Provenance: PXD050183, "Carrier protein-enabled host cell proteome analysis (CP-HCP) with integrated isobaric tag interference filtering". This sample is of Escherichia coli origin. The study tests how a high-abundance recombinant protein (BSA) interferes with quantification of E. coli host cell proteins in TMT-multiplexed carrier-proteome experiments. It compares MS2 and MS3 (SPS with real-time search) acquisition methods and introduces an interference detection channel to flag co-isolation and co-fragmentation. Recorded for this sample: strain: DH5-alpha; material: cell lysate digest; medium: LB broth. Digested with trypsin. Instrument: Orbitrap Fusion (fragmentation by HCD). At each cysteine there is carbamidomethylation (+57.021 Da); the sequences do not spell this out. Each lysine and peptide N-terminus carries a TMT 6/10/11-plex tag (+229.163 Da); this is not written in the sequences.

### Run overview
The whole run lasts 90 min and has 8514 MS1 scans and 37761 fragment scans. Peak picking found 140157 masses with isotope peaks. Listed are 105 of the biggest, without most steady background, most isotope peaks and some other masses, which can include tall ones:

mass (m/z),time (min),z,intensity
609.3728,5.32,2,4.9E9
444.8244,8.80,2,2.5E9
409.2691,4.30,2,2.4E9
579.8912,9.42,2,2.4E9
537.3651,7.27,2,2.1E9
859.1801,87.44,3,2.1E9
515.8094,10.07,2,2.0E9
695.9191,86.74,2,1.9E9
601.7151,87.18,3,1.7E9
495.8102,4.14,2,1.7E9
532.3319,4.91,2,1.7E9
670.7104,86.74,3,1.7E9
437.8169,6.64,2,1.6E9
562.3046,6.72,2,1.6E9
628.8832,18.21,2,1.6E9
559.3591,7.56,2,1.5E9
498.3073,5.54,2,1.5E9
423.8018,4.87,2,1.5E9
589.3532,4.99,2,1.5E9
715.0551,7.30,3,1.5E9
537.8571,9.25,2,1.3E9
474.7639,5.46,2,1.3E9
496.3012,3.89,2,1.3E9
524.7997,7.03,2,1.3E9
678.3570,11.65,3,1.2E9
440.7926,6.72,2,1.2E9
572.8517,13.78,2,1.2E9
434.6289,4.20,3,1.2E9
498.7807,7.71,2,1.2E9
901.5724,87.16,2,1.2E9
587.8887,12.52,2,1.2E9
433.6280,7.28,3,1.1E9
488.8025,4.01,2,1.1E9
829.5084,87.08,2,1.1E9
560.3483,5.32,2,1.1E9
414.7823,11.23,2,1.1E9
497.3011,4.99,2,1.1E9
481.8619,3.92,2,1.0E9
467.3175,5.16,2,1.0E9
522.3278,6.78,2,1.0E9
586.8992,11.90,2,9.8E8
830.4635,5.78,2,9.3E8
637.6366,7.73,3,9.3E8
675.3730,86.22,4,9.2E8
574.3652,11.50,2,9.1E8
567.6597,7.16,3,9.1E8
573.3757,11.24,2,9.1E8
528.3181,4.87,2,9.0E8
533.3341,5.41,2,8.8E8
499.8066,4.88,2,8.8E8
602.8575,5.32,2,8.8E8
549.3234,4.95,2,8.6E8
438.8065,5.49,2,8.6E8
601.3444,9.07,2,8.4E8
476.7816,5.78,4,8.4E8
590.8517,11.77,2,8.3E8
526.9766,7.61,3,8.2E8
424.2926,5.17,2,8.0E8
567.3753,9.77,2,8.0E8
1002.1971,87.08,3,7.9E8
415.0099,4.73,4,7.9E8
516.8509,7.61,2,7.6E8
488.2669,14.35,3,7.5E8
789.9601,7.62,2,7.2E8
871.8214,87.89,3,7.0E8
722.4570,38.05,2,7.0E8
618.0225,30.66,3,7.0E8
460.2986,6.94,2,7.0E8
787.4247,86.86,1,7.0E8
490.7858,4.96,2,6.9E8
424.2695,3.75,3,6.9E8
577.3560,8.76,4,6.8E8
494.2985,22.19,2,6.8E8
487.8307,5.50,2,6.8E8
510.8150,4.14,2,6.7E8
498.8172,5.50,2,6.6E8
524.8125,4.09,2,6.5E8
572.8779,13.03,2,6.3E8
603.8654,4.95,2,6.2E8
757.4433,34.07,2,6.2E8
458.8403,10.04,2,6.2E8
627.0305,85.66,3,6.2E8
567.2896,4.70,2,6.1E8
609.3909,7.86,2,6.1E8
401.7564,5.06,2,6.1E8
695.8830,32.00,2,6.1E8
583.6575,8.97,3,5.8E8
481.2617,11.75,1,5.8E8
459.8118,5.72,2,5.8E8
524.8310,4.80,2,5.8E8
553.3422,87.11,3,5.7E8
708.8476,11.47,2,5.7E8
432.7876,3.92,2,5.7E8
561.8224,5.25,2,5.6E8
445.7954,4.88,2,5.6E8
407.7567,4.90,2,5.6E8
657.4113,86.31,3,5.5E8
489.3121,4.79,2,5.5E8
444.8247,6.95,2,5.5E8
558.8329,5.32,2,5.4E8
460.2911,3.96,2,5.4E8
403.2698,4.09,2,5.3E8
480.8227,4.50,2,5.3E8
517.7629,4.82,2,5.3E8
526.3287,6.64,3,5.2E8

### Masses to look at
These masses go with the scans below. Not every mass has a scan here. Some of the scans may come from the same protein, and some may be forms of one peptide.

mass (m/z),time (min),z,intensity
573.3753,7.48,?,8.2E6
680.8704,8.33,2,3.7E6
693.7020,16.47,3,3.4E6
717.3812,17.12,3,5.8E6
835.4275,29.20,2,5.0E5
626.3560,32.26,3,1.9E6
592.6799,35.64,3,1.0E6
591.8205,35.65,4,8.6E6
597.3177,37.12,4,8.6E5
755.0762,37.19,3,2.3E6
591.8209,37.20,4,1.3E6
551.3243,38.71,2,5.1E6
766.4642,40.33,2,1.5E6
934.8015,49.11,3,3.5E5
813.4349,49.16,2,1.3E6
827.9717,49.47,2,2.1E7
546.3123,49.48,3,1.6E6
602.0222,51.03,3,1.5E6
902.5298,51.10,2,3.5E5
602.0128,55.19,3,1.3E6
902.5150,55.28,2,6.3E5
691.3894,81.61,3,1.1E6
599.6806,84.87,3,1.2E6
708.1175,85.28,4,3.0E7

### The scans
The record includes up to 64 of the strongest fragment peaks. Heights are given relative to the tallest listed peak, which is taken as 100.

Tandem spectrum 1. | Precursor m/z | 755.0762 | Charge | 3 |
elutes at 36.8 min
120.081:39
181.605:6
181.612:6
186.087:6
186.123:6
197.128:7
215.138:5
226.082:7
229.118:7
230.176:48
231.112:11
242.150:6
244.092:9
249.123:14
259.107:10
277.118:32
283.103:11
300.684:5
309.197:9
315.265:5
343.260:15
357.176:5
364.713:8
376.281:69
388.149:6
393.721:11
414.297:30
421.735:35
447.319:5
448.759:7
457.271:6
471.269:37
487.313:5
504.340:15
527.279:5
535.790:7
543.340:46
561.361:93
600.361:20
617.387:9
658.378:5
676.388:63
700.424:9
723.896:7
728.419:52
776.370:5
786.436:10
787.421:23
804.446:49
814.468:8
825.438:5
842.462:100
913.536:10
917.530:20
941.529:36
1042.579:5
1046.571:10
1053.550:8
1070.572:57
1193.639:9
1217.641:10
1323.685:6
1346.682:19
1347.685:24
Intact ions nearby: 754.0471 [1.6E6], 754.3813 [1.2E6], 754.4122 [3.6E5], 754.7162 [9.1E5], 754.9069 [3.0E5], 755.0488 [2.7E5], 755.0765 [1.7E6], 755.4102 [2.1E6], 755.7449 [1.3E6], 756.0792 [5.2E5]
Likeliest peptide: LAEGQNVEFEIQDGQK (99%)
Fragment ions:
376.281,y1
504.340,y2
561.361,y3
676.388,y4
804.446,y5
917.530,y6
1046.571,y7
1193.639,y8
343.260,b1
414.297,b2
543.340,b3
600.361,b4
728.419,b5
842.462,b6
941.529,b7
1070.572,b8
1217.641,b9
1346.682,b10
487.313,y2-17
658.378,y4-18
786.436,y5-18
787.421,y5-17
393.721,y5-18^2+
825.438,b6-17
1053.550,b8-17
315.265,a1
700.424,a5
814.468,a6
913.536,a7
1042.579,a8
186.087,GQ internal
229.118,VE internal
242.150,IQ internal
244.092,QD internal
249.123,EF-28 internal
259.107,EF-18 internal
277.118,EF internal
357.176,IQD internal
120.081,immonium F
1347.685,b10 M+1

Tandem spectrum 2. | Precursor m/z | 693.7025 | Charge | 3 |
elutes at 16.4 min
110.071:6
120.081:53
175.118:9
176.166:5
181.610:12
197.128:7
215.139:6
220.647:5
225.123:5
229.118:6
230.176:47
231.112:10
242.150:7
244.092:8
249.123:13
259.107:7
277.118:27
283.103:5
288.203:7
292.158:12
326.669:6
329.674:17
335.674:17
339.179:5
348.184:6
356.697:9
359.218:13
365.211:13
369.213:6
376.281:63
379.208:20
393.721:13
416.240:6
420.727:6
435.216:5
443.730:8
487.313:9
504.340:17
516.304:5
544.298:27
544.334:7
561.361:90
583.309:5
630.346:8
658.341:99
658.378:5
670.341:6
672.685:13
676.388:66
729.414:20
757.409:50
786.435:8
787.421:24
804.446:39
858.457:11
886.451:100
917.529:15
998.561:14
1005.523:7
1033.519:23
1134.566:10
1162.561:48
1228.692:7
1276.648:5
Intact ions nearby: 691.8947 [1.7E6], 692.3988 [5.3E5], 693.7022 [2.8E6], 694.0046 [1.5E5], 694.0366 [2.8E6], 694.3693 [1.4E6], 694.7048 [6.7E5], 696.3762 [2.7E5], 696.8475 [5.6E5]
Against scan 1, the neutral mass is about 184.12 Da lighter. The peaks in common include scan 1's y1, y2, y3, y4, y5 and y6. Shifted by that mass: that scan's b3 to 359.218 (b1 here), b4 to 416.240 (b2 here), b5 to 544.298 (b3 here), b6 to 658.341 (b4 here), b7 to 757.409 (b5 here).
Likeliest peptide: EGQNVEFEIQDGQK (99%)
Fragment ions:
376.281,y1
504.340,y2
561.361,y3
676.388,y4
804.446,y5
917.529,y6
359.218,b1
416.240,b2
544.298,b3
658.341,b4
757.409,b5
886.451,b6
1033.519,b7
1162.561,b8
487.313,y2-17
544.334,y3-17
658.378,y4-18
786.435,y5-18
787.421,y5-17
393.721,y5-18^2+
516.304,a3
630.346,a4
729.414,a5
858.457,a6
1005.523,a7
1134.566,a8
229.118,VE internal
242.150,IQ internal
244.092,QD internal
249.123,EF-28 internal
259.107,EF-18 internal
277.118,EF internal
120.081,immonium F

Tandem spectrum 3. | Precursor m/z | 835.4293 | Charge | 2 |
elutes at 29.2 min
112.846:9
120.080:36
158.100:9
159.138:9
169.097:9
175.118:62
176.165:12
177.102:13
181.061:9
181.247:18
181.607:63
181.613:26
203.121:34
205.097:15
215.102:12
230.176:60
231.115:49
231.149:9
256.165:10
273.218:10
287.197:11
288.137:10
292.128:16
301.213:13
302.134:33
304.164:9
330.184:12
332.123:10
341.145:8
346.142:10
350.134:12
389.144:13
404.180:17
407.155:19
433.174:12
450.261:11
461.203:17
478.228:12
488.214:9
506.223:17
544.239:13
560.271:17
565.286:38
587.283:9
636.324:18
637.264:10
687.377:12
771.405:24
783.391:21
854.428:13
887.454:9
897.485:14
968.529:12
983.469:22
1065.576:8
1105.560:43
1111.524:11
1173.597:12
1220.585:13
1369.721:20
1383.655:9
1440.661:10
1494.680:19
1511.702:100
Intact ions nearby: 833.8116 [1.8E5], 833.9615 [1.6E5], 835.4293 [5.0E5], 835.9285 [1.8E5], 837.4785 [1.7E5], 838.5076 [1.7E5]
Likeliest peptide: GYDAFAEQALAER (99%)
Fragment ions:
175.118,y1
304.164,y2
687.377,y6
887.454,y8
1105.560,y10
1220.585,y11
1383.655,y12
287.197,b1
450.261,b2
565.286,b3
636.324,b4
783.391,b5
854.428,b6
983.469,b7
1111.524,b8
256.165,ALA internal
350.134,YDA internal
120.080,immonium F

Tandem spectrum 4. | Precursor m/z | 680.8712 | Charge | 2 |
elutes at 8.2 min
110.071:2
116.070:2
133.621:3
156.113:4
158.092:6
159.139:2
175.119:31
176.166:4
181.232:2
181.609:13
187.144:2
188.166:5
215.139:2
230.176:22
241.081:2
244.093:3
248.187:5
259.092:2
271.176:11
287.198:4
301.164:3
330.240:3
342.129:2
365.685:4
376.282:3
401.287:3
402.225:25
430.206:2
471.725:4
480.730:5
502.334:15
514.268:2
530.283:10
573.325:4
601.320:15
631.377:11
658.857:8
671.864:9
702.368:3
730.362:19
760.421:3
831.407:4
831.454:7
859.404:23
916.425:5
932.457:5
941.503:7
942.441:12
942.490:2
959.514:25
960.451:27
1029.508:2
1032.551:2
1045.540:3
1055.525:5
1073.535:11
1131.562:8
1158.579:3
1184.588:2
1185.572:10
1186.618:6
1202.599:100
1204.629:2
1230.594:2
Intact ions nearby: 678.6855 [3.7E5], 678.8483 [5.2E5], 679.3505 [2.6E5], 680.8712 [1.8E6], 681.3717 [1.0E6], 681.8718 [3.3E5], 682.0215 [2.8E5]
Likeliest peptide: GDQAEETILR (99%)
Fragment ions:
175.119,y1
401.287,y3
502.334,y4
631.377,y5
760.421,y6
831.454,y7
959.514,y8
402.225,b2
530.283,b3
601.320,b4
730.362,b5
859.404,b6
960.451,b7
1073.535,b8
1186.618,b9
158.092,y1-17
271.176,y2-17
941.503,y8-18
942.490,y8-17
942.441,b7-18
1055.525,b8-18
573.325,a4
702.368,a5
831.407,a6
932.457,a7
1045.540,a8
671.864,p-18^2+
187.144,TI-28 internal
215.139,TI internal
241.081,EE-18 internal
244.093,DQ internal
259.092,EE internal

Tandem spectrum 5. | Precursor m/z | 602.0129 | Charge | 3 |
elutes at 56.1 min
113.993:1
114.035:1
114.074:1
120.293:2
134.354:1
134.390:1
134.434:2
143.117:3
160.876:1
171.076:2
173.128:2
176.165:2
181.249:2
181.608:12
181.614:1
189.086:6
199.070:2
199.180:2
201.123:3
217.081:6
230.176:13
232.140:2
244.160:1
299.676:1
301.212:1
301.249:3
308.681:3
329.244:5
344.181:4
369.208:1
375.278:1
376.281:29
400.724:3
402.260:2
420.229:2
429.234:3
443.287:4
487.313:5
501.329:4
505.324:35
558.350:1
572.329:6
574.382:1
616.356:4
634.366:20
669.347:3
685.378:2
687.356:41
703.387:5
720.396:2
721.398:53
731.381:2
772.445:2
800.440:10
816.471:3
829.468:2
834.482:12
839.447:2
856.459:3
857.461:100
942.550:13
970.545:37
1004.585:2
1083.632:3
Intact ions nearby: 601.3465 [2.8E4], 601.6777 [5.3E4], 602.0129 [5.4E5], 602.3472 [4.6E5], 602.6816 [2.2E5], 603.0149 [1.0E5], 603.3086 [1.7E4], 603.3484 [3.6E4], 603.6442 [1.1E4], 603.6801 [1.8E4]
Likeliest peptide: VNEDLGLLSEEK (99%)
Fragment ions:
376.281,y1
505.324,y2
634.366,y3
721.398,y4
834.482,y5
1004.585,y7
329.244,b1
443.287,b2
572.329,b3
687.356,b4
800.440,b5
857.461,b6
970.545,b7
1083.632,b8
487.313,y2-18
244.160,y2-18^2+
616.356,y3-18
308.681,y3-18^2+
703.387,y4-18
816.471,y5-18
669.347,b4-18
839.447,b6-18
301.249,a1
772.445,a5
829.468,a6
942.550,a7
173.128,LS-28 internal
189.086,SE-28 internal
201.123,LS internal
217.081,SE internal

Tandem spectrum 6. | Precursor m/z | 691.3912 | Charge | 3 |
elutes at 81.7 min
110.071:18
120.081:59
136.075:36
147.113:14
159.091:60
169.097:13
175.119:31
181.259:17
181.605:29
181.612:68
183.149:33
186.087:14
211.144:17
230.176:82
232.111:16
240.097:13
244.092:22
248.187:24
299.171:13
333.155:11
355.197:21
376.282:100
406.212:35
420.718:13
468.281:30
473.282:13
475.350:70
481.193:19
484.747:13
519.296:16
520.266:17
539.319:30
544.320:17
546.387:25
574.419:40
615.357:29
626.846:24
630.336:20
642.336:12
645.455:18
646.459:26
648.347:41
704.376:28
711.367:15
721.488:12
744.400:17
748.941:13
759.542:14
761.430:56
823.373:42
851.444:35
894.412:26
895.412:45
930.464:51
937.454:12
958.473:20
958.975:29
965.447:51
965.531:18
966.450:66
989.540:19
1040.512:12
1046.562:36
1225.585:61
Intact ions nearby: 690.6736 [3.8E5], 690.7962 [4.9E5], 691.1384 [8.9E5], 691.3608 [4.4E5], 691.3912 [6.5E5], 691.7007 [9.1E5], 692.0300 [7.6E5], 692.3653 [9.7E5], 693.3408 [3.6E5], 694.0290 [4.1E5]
Likeliest peptide: unknown

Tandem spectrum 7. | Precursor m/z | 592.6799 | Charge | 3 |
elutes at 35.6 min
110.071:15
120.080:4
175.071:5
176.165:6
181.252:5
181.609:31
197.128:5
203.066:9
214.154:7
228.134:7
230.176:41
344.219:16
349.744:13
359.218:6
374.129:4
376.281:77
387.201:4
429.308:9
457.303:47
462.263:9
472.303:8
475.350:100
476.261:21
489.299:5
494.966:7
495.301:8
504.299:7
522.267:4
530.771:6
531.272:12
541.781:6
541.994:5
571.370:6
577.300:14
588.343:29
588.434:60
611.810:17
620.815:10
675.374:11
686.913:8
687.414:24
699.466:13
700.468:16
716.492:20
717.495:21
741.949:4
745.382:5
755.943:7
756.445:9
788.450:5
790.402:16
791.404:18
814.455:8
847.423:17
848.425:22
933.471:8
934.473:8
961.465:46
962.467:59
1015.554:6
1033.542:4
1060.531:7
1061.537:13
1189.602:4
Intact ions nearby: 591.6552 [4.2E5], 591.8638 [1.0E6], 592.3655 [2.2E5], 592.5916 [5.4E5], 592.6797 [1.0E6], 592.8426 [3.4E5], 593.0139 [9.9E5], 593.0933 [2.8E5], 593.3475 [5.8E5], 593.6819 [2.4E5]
Likeliest peptide: NLMSDGNVQIVK (99%)
Fragment ions:
376.281,y1
475.350,y2
588.434,y3
716.492,y4
344.219,b1
457.303,b2
588.343,b3
675.374,b4
790.402,b5
847.423,b6
961.465,b7
1060.531,b8
699.466,y4-17
429.308,a2
933.471,a7
175.071,SD-28 internal
203.066,SD internal
228.134,VQ internal
934.473,a7 M+1

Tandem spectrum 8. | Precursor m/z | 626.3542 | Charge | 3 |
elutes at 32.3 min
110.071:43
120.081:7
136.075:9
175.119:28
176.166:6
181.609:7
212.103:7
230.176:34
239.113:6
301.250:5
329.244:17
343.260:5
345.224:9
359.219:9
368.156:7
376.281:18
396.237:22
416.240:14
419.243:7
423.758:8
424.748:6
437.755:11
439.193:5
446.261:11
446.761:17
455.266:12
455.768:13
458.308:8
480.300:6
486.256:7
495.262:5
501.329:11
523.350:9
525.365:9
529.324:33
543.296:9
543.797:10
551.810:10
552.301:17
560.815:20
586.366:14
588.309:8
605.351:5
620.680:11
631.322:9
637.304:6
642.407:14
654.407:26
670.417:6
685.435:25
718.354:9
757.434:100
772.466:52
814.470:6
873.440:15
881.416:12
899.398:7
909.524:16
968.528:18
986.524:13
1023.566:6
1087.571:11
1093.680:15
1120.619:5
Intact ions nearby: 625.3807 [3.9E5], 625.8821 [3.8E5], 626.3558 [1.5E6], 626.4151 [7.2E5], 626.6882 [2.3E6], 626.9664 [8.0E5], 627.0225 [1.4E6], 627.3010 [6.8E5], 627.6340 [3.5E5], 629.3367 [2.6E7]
Likeliest peptide: EGLIDPNHSVQIGIR (99%)
Fragment ions:
175.119,y1
345.224,y3
458.308,y4
586.366,y5
685.435,y6
772.466,y7
909.524,y8
455.266,y8^2+
1023.566,y9
1120.619,y10
560.815,y10^2+
529.324,b3
642.407,b4
757.434,b5
968.528,b7
446.261,y8-18^2+
551.810,y10-18^2+
552.301,y10-17^2+
1087.571,b8-18
620.680,p-17^3+
212.103,PN internal
110.071,immonium H
455.768,y8^2+ M+1

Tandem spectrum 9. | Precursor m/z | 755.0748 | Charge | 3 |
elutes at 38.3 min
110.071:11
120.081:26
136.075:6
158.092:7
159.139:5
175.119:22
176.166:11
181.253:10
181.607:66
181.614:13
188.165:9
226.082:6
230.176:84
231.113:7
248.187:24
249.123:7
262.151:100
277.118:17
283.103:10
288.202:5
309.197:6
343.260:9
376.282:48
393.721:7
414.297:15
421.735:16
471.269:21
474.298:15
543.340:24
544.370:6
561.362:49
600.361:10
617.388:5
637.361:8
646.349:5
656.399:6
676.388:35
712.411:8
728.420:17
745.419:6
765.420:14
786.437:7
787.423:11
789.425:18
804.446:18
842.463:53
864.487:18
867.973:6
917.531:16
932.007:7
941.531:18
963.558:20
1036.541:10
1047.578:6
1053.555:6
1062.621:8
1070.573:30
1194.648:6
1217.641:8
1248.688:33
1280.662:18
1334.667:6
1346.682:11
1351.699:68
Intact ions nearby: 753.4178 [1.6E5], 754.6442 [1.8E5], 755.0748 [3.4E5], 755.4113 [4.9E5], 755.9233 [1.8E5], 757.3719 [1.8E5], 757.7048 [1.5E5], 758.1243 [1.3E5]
The same precursor as scan 1, but 2 min later. The peaks in common include scan 1's b8, b9, b10, y1, y3, y4, y5 and y6.
Likeliest peptide: LAEGQNVEFEIQDGQK (99%)
Fragment ions:
376.282,y1
561.362,y3
676.388,y4
804.446,y5
917.531,y6
343.260,b1
414.297,b2
543.340,b3
600.361,b4
728.420,b5
842.463,b6
941.531,b7
1070.573,b8
1217.641,b9
1346.682,b10
786.437,y5-18
787.423,y5-17
393.721,y5-18^2+
1053.555,b8-17
120.081,immonium F

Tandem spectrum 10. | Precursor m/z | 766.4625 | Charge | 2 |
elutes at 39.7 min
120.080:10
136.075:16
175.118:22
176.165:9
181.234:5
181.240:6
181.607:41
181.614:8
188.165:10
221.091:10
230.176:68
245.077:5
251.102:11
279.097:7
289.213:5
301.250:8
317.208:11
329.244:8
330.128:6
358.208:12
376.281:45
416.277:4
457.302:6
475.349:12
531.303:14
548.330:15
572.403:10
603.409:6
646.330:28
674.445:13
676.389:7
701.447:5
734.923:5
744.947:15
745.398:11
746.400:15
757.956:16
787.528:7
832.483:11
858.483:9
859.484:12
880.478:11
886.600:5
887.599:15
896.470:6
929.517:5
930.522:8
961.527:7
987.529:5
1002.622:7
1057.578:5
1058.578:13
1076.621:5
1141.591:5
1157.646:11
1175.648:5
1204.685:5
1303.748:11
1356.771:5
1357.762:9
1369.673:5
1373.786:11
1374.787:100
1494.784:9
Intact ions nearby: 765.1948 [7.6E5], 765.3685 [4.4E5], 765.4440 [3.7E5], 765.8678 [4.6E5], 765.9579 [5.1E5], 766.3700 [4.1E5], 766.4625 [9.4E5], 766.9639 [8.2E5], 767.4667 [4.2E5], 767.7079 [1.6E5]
Likeliest peptide: SVDDVIAQVK (99%)
Fragment ions:
376.281,y1
475.349,y2
603.409,y3
674.445,y4
787.528,y5
886.600,y6
317.208,b1
416.277,b2
531.303,b3
646.330,b4
745.398,b5
858.483,b6
929.517,b7
1057.578,b8
289.213,a1
757.956,p-17^2+

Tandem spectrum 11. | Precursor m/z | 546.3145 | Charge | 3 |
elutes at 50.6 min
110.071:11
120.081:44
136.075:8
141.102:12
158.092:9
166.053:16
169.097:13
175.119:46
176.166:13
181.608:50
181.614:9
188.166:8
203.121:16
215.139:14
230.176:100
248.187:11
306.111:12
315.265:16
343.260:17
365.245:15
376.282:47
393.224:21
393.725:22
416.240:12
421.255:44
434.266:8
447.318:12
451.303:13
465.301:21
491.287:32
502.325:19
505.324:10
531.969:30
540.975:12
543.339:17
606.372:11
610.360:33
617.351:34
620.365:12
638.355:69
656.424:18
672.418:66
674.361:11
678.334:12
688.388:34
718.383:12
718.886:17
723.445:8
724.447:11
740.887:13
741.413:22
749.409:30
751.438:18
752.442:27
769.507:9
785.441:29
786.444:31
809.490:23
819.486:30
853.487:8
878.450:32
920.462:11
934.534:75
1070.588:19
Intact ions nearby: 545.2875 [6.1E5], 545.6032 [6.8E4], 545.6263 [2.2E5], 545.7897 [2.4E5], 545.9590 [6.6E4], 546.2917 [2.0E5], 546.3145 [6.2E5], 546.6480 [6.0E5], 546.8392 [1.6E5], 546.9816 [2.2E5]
Likeliest peptide: GFGFITPADGS[-18.0106]K (80%); GFGFITPAD[-18.0106]GSK (5%)
Fragment ions (top candidate):
376.282,y1
502.325,y3
617.351,y4
688.388,y5
785.441,y6
393.224,y6^2+
434.266,b2
491.287,b3
638.355,b4
751.438,b5
610.360,a4
723.445,a5
120.081,immonium F
393.725,y6^2+ M+1

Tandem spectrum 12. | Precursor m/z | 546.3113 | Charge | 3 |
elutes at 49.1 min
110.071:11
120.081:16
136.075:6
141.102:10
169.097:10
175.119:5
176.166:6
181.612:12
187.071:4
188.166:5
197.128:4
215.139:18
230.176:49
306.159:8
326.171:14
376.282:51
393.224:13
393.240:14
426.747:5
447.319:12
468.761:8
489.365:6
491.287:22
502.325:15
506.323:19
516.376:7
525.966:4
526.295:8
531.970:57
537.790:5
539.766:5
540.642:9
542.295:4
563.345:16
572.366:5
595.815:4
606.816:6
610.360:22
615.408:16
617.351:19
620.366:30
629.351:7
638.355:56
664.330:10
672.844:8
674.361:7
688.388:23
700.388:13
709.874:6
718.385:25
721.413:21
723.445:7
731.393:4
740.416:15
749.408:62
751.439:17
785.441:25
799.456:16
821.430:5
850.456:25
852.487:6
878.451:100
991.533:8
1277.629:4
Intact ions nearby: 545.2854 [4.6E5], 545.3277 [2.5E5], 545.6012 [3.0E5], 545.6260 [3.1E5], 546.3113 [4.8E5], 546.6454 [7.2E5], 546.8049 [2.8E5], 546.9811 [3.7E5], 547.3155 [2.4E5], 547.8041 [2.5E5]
Likeliest peptide: GFGFITPADGS[-18.0106]K (85%); GFGFITPAD[-18.0106]GSK (5%)
Fragment ions (top candidate):
376.282,y1
502.325,y3
617.351,y4
688.388,y5
785.441,y6
393.224,y6^2+
491.287,b3
638.355,b4
751.439,b5
852.487,b6
610.360,a4
723.445,a5
540.642,p-17^3+
120.081,immonium F

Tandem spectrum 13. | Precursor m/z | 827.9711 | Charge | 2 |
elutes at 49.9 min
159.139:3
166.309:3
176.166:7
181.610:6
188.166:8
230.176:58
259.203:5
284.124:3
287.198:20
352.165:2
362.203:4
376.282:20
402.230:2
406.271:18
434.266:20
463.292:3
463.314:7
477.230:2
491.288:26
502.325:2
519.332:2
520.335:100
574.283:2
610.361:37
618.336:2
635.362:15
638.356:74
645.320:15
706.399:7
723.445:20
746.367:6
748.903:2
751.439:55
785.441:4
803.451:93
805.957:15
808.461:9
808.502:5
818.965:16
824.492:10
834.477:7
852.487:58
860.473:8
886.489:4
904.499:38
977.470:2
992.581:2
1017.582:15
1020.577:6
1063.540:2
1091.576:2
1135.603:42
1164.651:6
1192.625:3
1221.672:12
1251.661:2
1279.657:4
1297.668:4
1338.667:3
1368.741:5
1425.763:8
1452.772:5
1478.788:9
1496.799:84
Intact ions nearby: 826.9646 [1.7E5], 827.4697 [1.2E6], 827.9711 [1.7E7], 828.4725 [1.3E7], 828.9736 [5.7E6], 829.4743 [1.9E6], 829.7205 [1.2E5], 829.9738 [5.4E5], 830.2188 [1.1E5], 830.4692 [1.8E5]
Against scan 12, this peptide measures about 18.02 Da heavier. The peaks in common include scan 12's b3, b4, b5, b6 and y1. Moved by the same mass, divided by the ion's charge: scan 12's y3 to 520.335, y4 to 635.362, y5 to 706.399, y6 to 803.451, y6^2+ to 402.230.
Likeliest peptide: GFGFITPADGSK (99%)
Fragment ions:
376.282,y1
463.314,y2
520.335,y3
635.362,y4
706.399,y5
803.451,y6
402.230,y6^2+
904.499,y7
1017.582,y8
1164.651,y9
1221.672,y10
1368.741,y11
287.198,b1
434.266,b2
491.288,b3
638.356,b4
751.439,b5
852.487,b6
1020.577,b8
1135.603,b9
1192.625,b10
1279.657,b11
502.325,y3-18
618.336,y4-17
785.441,y6-18
886.489,y7-18
834.477,b6-18
259.203,a1
406.271,a2
463.292,a3
610.361,a4
723.445,a5
824.492,a6
992.581,a8
1251.661,a11
818.965,p-18^2+
284.124,PAD internal
352.165,FGF internal

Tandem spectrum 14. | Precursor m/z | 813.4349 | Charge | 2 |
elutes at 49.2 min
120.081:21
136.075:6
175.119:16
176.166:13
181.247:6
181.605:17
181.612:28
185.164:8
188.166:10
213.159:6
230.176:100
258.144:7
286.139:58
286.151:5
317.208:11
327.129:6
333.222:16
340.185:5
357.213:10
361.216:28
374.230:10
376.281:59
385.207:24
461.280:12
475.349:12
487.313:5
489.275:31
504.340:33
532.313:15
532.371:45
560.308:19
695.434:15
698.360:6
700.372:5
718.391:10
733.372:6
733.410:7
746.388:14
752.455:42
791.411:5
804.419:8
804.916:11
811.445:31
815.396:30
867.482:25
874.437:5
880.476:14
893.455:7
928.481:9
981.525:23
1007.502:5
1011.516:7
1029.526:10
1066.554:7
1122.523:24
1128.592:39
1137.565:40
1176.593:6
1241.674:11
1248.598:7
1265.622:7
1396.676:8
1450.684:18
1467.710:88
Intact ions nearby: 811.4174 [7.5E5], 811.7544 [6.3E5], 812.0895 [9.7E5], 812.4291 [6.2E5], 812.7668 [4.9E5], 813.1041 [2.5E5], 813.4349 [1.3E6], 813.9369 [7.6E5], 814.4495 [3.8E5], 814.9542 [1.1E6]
Likeliest peptide: MQPNDITFFQR (90%)
Fragment ions:
175.119,y1
698.360,y5
811.445,y6
1137.565,y9
1265.622,y10
361.216,b1
489.275,b2
700.372,b4
815.396,b5
928.481,b6
1029.526,b7
1176.593,b8
286.151,y2-17
1248.598,y10-17
1011.516,b7-18
333.222,a1
461.280,a2
804.419,p-18^2+
804.916,p-17^2+
327.129,PND internal
120.081,immonium F

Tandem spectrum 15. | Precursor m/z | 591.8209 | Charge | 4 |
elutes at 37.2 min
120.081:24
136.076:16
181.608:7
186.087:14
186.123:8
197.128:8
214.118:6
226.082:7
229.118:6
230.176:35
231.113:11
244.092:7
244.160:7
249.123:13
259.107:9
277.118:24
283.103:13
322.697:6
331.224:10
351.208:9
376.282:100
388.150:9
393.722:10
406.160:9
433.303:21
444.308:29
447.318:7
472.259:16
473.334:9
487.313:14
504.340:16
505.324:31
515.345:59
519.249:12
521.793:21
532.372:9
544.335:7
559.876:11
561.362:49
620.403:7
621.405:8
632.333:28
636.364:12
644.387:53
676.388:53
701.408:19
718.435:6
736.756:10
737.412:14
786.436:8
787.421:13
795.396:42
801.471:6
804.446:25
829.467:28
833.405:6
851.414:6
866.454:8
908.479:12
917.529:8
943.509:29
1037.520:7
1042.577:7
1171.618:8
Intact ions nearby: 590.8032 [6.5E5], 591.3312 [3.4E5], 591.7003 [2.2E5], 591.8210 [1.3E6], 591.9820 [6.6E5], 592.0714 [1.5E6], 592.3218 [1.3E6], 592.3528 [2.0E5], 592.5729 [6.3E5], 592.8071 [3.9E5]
Compared with scan 1, the neutral mass is about 101.05 Da heavier. Shared peaks include scan 1's y1, y2, y3, y4, y5 and y6. Moved by the same mass: that scan's b1 to 444.308 (b2 here), b2 to 515.345 (b3 here), b3 to 644.387 (b4 here), b4 to 701.408 (b5 here), b5 to 829.467 (b6 here).
Likeliest peptide: TLAEGQNVEFEIQDGQK (99%)
Fragment ions:
376.282,y1
504.340,y2
561.362,y3
676.388,y4
804.446,y5
917.529,y6
331.224,b1
444.308,b2
515.345,b3
644.387,b4
701.408,b5
829.467,b6
943.509,b7
1042.577,b8
1171.618,b9
487.313,y2-17
244.160,y2-17^2+
544.335,y3-17
786.436,y5-18
787.421,y5-17
393.722,y5-18^2+
801.471,a6
186.087,GQ internal
186.123,NV-28 internal
214.118,NV internal
229.118,VE internal
244.092,QD internal
249.123,EF-28 internal
259.107,EF-18 internal
277.118,EF internal
519.249,EFEI internal
120.081,immonium F

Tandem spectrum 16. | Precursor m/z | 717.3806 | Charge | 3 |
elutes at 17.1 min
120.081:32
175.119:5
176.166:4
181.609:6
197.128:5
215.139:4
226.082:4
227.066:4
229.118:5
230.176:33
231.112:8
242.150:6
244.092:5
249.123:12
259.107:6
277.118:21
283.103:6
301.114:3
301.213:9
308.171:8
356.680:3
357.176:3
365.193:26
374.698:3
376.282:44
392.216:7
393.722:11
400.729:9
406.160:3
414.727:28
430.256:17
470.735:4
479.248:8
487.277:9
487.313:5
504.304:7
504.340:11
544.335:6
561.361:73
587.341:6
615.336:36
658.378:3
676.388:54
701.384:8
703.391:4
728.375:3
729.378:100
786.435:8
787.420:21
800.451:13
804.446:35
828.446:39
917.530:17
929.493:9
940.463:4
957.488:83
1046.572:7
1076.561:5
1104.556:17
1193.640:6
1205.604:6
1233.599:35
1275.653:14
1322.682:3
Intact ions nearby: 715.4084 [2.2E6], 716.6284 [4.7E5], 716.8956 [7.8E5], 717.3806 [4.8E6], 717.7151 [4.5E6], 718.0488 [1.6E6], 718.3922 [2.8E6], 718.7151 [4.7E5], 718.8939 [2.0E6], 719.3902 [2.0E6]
Relative to scan 2, the neutral mass is about 71.03 Da heavier. Recurring here: scan 2's y1, y2, y3, y4, y5 and y6. Moved by the same mass: that scan's b1 to 430.256 (b2 here), b2 to 487.277 (b3 here), b3 to 615.336 (b4 here), b4 to 729.378 (b5 here), b5 to 828.446 (b6 here).
Likeliest peptide: AEGQNVEFEIQDGQK (99%)
Fragment ions:
376.282,y1
504.340,y2
561.361,y3
676.388,y4
804.446,y5
917.530,y6
1046.572,y7
1193.640,y8
1322.682,y9
301.213,b1
430.256,b2
487.277,b3
615.336,b4
729.378,b5
828.446,b6
957.488,b7
1104.556,b8
1233.599,b9
487.313,y2-17
544.335,y3-17
658.378,y4-18
786.435,y5-18
787.420,y5-17
393.722,y5-18^2+
940.463,b7-17
587.341,a4
701.384,a5
800.451,a6
929.493,a7
1076.561,a8
1205.604,a9
229.118,VE internal
242.150,IQ internal
244.092,QD internal
249.123,EF-28 internal
259.107,EF-18 internal
277.118,EF internal
301.114,QDG internal
357.176,IQD internal
406.160,EFE internal
120.081,immonium F

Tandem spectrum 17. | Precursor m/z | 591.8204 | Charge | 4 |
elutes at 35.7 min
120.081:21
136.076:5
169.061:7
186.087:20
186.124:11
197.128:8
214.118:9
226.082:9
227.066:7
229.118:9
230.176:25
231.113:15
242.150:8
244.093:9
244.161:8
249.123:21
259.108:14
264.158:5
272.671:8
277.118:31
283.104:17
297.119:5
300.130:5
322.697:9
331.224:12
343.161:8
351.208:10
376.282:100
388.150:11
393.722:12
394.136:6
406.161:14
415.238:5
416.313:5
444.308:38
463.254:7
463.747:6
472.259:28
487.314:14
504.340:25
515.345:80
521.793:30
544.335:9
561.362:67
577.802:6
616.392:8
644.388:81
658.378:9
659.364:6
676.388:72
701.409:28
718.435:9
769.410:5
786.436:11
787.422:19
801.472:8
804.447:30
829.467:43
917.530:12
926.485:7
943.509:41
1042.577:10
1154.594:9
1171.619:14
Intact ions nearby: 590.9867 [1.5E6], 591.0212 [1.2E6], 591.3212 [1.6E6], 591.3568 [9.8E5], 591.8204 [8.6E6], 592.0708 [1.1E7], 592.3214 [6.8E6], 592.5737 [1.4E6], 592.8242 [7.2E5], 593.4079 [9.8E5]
The same precursor as scan 15, but 2 min earlier. Shared peaks include that scan's b8, b9, y1, y2, y3, y4, y5 and y6.
Likeliest peptide: TLAEGQNVEFEIQDGQK (99%)
Fragment ions:
376.282,y1
504.340,y2
561.362,y3
676.388,y4
804.447,y5
917.530,y6
331.224,b1
444.308,b2
515.345,b3
644.388,b4
701.409,b5
829.467,b6
943.509,b7
1042.577,b8
1171.619,b9
487.314,y2-17
244.161,y2-17^2+
544.335,y3-17
272.671,y3-17^2+
658.378,y4-18
659.364,y4-17
786.436,y5-18
787.422,y5-17
393.722,y5-18^2+
926.485,b7-17
1154.594,b9-17
416.313,a2
616.392,a4
801.472,a6
186.087,GQ internal
186.124,NV-28 internal
214.118,NV internal
229.118,VE internal
242.150,IQ internal
244.093,QD internal
249.123,EF-28 internal
259.108,EF-18 internal
277.118,EF internal
300.130,GQN internal
343.161,NVE internal
388.150,EFE-18 internal
406.161,EFE internal
120.081,immonium F

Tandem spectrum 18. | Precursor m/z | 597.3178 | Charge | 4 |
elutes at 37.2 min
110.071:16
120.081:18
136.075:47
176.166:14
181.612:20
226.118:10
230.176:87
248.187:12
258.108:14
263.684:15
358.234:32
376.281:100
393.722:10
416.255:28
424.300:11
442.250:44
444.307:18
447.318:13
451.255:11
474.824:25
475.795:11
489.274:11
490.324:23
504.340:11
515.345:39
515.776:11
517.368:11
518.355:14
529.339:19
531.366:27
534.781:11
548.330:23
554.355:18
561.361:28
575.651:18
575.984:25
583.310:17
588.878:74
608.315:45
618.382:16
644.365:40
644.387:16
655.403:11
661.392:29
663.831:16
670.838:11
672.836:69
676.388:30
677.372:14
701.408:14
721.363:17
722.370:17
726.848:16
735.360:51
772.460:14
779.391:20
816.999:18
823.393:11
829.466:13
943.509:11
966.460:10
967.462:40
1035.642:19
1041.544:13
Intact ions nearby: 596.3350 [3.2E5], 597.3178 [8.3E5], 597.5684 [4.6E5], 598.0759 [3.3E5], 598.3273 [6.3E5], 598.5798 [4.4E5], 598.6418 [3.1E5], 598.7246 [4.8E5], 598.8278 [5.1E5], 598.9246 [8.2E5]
Against scan 15, the neutral mass is about 21.99 Da heavier. Shared peaks include scan 15's b4, b5, b6, b7, y1, y2, y3 and y4.
Likeliest peptide: TLAEGQNVEFEIQDGQK and a sodium ion in place of a proton (+21.982 Da), position not fixed by the fragments (90%)
Fragment ions:
376.281,y1
504.340,y2
561.361,y3
676.388,y4
534.781,y7^2+
608.315,y8^2+
672.836,y9^2+
722.370,y10^2+
779.391,y11^2+
444.307,b2
515.345,b3
644.387,b4
701.408,b5
829.466,b6
943.509,b7
393.722,y5-18^2+
663.831,y9-18^2+
258.108,AEG internal
120.081,immonium F

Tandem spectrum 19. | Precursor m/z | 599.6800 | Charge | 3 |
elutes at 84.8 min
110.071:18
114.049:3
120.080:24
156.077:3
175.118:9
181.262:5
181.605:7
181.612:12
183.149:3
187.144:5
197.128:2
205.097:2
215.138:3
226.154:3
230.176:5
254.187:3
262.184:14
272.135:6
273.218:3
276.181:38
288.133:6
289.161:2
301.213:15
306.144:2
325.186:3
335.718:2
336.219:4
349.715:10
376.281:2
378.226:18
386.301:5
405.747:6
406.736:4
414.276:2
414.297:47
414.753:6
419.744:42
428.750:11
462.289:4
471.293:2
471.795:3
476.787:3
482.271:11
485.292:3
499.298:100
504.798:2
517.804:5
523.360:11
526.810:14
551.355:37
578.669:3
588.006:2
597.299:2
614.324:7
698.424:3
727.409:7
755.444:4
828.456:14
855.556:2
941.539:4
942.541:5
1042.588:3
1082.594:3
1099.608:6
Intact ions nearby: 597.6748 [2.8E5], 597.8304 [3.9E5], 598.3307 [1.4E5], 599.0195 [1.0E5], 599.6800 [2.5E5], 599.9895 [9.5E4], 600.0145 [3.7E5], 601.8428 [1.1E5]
Likeliest peptide: ALHFGTLTIDPINR (99%)
Fragment ions:
175.118,y1
289.161,y2
499.298,y4
614.324,y5
727.409,y6
828.456,y7
941.539,y8
1042.588,y9
1099.608,y10
301.213,b1
414.297,b2
551.355,b3
276.181,b3^2+
698.424,b4
349.715,b4^2+
755.444,b5
378.226,b5^2+
428.750,b6^2+
485.292,b7^2+
272.135,y2-17
482.271,y4-17
597.299,y5-17
1082.594,y10-17
419.744,b6-18^2+
526.810,b8-18^2+
386.301,a2
523.360,a3
187.144,TL-28 internal
197.128,TL-18 internal
205.097,FG internal
215.138,TL internal
288.133,FGT-18 internal
306.144,FGT internal
325.186,PIN internal
110.071,immonium H
120.080,immonium F
942.541,y8 M+1

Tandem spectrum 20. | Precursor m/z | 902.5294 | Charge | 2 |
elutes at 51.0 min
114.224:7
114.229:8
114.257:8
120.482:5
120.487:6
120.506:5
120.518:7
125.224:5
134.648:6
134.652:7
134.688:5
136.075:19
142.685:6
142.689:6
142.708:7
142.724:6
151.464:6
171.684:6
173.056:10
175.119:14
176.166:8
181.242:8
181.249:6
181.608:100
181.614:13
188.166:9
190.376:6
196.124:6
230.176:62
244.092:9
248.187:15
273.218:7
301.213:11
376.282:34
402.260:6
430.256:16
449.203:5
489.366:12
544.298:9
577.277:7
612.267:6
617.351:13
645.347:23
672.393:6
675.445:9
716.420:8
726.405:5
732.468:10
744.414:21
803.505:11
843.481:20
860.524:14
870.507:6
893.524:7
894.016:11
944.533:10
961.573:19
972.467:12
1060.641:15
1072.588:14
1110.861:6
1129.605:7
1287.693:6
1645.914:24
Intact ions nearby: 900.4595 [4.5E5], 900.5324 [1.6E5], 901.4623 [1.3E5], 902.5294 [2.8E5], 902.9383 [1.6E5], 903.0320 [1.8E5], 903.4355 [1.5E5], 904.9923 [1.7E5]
Likeliest peptide: AENTVVTGAGWLK (99%)
Fragment ions:
376.282,y1
489.366,y2
675.445,y3
732.468,y4
803.505,y5
860.524,y6
961.573,y7
1060.641,y8
301.213,b1
430.256,b2
544.298,b3
645.347,b4
744.414,b5
843.481,b6
944.533,b7
1072.588,b9
1129.605,b10
726.405,b5-18
273.218,a1
402.260,a2
617.351,a4
716.420,a5
893.524,p-18^2+
894.016,p-17^2+

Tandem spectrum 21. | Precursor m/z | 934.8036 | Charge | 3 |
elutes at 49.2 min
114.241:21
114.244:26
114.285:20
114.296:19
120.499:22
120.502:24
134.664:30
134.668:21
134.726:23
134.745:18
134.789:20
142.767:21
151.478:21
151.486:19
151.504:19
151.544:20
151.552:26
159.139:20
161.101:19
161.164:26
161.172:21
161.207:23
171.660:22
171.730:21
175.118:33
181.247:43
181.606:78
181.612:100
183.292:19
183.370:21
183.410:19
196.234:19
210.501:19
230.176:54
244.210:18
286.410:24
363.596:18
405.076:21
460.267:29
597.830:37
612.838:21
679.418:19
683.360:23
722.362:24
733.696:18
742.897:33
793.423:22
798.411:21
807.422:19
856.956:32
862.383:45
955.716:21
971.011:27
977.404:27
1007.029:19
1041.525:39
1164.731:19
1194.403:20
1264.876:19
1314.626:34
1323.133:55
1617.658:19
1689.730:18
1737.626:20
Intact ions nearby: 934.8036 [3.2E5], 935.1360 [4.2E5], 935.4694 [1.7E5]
Likeliest peptide: TEFDKDNGFTVLDACQVNDR (90%)
Fragment ions:
175.118,y1
862.383,y7
977.404,y8
460.267,b2
722.362,b4
597.830,b6^2+
683.360,b8^2+
807.422,b10^2+
856.956,b11^2+
971.011,b13^2+
1314.626,b19^2+
798.411,b10-18^2+

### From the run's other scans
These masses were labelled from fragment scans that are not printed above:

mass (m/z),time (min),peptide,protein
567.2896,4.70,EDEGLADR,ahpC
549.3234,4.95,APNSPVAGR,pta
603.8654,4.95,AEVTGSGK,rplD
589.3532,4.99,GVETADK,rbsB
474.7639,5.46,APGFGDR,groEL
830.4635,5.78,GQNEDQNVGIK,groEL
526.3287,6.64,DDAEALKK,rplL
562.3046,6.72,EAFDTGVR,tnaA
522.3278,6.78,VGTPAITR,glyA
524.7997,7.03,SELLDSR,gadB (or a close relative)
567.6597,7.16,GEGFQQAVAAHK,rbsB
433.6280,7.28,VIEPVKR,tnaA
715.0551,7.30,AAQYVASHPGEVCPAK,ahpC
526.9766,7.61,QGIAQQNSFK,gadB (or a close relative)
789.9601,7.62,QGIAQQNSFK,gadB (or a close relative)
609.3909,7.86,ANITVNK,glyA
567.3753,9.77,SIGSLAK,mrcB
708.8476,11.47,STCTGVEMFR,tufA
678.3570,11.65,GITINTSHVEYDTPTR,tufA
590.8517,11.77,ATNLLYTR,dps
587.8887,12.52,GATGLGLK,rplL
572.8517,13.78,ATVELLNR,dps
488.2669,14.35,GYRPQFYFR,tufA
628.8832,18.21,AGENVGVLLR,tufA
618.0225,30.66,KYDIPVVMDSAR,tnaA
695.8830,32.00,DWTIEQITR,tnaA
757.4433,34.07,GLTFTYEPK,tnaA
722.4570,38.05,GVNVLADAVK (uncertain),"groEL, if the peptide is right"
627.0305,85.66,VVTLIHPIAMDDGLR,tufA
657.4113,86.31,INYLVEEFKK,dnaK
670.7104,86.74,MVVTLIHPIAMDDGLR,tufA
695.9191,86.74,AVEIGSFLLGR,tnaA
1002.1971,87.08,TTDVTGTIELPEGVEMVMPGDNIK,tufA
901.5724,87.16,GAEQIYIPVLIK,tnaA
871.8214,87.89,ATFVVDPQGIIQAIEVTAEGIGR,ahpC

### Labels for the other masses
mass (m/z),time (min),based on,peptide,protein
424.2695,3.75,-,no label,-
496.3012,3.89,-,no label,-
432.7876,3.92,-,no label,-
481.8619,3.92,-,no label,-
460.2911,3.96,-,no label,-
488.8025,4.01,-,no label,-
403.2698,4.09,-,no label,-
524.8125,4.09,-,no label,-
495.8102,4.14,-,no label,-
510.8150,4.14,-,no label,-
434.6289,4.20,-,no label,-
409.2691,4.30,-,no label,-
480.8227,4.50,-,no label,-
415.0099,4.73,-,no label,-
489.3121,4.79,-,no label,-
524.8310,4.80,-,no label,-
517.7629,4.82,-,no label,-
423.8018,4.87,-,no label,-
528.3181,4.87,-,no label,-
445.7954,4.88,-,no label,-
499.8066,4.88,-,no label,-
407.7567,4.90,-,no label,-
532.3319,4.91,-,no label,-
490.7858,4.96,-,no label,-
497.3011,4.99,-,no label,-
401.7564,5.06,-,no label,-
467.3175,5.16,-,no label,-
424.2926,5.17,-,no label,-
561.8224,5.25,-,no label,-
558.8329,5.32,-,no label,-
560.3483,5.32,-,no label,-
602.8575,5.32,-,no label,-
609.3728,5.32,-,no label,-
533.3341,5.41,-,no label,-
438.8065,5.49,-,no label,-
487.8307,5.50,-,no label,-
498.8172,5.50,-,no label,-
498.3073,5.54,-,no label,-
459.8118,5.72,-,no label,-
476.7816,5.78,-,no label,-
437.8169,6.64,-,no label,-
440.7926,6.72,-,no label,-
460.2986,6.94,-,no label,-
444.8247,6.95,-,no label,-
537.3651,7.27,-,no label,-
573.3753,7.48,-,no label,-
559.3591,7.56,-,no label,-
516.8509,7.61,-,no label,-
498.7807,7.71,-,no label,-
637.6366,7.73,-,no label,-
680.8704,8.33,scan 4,GDQAEETILR,rstA
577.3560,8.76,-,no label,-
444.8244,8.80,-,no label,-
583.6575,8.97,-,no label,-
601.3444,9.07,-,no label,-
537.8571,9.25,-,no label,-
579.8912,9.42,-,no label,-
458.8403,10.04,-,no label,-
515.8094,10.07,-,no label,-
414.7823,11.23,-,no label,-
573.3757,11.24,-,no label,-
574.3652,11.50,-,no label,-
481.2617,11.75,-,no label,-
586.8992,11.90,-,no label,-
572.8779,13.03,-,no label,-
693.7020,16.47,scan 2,EGQNVEFEIQDGQK,cspC
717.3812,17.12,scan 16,AEGQNVEFEIQDGQK,cspC
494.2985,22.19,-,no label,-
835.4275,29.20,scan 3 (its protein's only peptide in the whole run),GYDAFAEQALAER,priA (rests on one peptide)
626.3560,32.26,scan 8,EGLIDPNHSVQIGIR,speB
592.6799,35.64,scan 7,NLMSDGNVQIVK,ydhQ
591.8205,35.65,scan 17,TLAEGQNVEFEIQDGQK,cspC
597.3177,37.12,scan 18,TLAEGQNVEFEIQDGQK with a sodium ion in place of a proton (+21.982 Da); the site is not settled,cspC
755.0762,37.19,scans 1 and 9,LAEGQNVEFEIQDGQK,cspC
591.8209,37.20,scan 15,TLAEGQNVEFEIQDGQK,cspC
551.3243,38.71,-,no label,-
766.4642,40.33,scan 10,SVDDVIAQVK,speB
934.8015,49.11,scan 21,TEFDKDNGFTVLDACQVNDR,speB
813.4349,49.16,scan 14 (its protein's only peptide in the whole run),MQPNDITFFQR,yqfB (rests on one peptide)
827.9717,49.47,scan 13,GFGFITPADGSK,cspC
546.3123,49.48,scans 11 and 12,GFGFITPADGS[-18.0106]K (site uncertain),cspC
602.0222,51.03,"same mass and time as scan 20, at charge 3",AENTVVTGAGWLK,ydhQ
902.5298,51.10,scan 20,AENTVVTGAGWLK,ydhQ
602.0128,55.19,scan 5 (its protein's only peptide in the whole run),VNEDLGLLSEEK,fumC (rests on one peptide)
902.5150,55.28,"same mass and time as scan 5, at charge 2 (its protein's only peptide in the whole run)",VNEDLGLLSEEK,fumC (rests on one peptide)
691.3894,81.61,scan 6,no label,-
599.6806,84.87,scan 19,ALHFGTLTIDPINR,rstA
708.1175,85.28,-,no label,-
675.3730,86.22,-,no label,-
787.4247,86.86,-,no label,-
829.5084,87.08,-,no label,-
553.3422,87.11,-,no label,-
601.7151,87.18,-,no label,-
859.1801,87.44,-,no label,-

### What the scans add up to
- Scans 1, 2, 9, 11, 12, 13, 15, 16, 17 and 18: 5 peptides of Cold shock-like protein CspC (cspC, P0A9Y8). These scans cover residues 16-27 and 43-59 of its 69 residues.
- Scans 4 and 19: 2 peptides of Transcriptional regulatory protein RstA (rstA, P52108). These scans cover residues 34-43 and 138-151 of its 239 residues.
- Scans 7 and 20: 2 peptides of Uncharacterized protein YdhQ (ydhQ, Q8X621). These scans cover residues 7-18 and 41-53 of its 418 residues.
- Scans 8, 10 and 21: 3 peptides of Agmatinase (speB, P60652). These scans cover residues 173-217 of its 306 residues.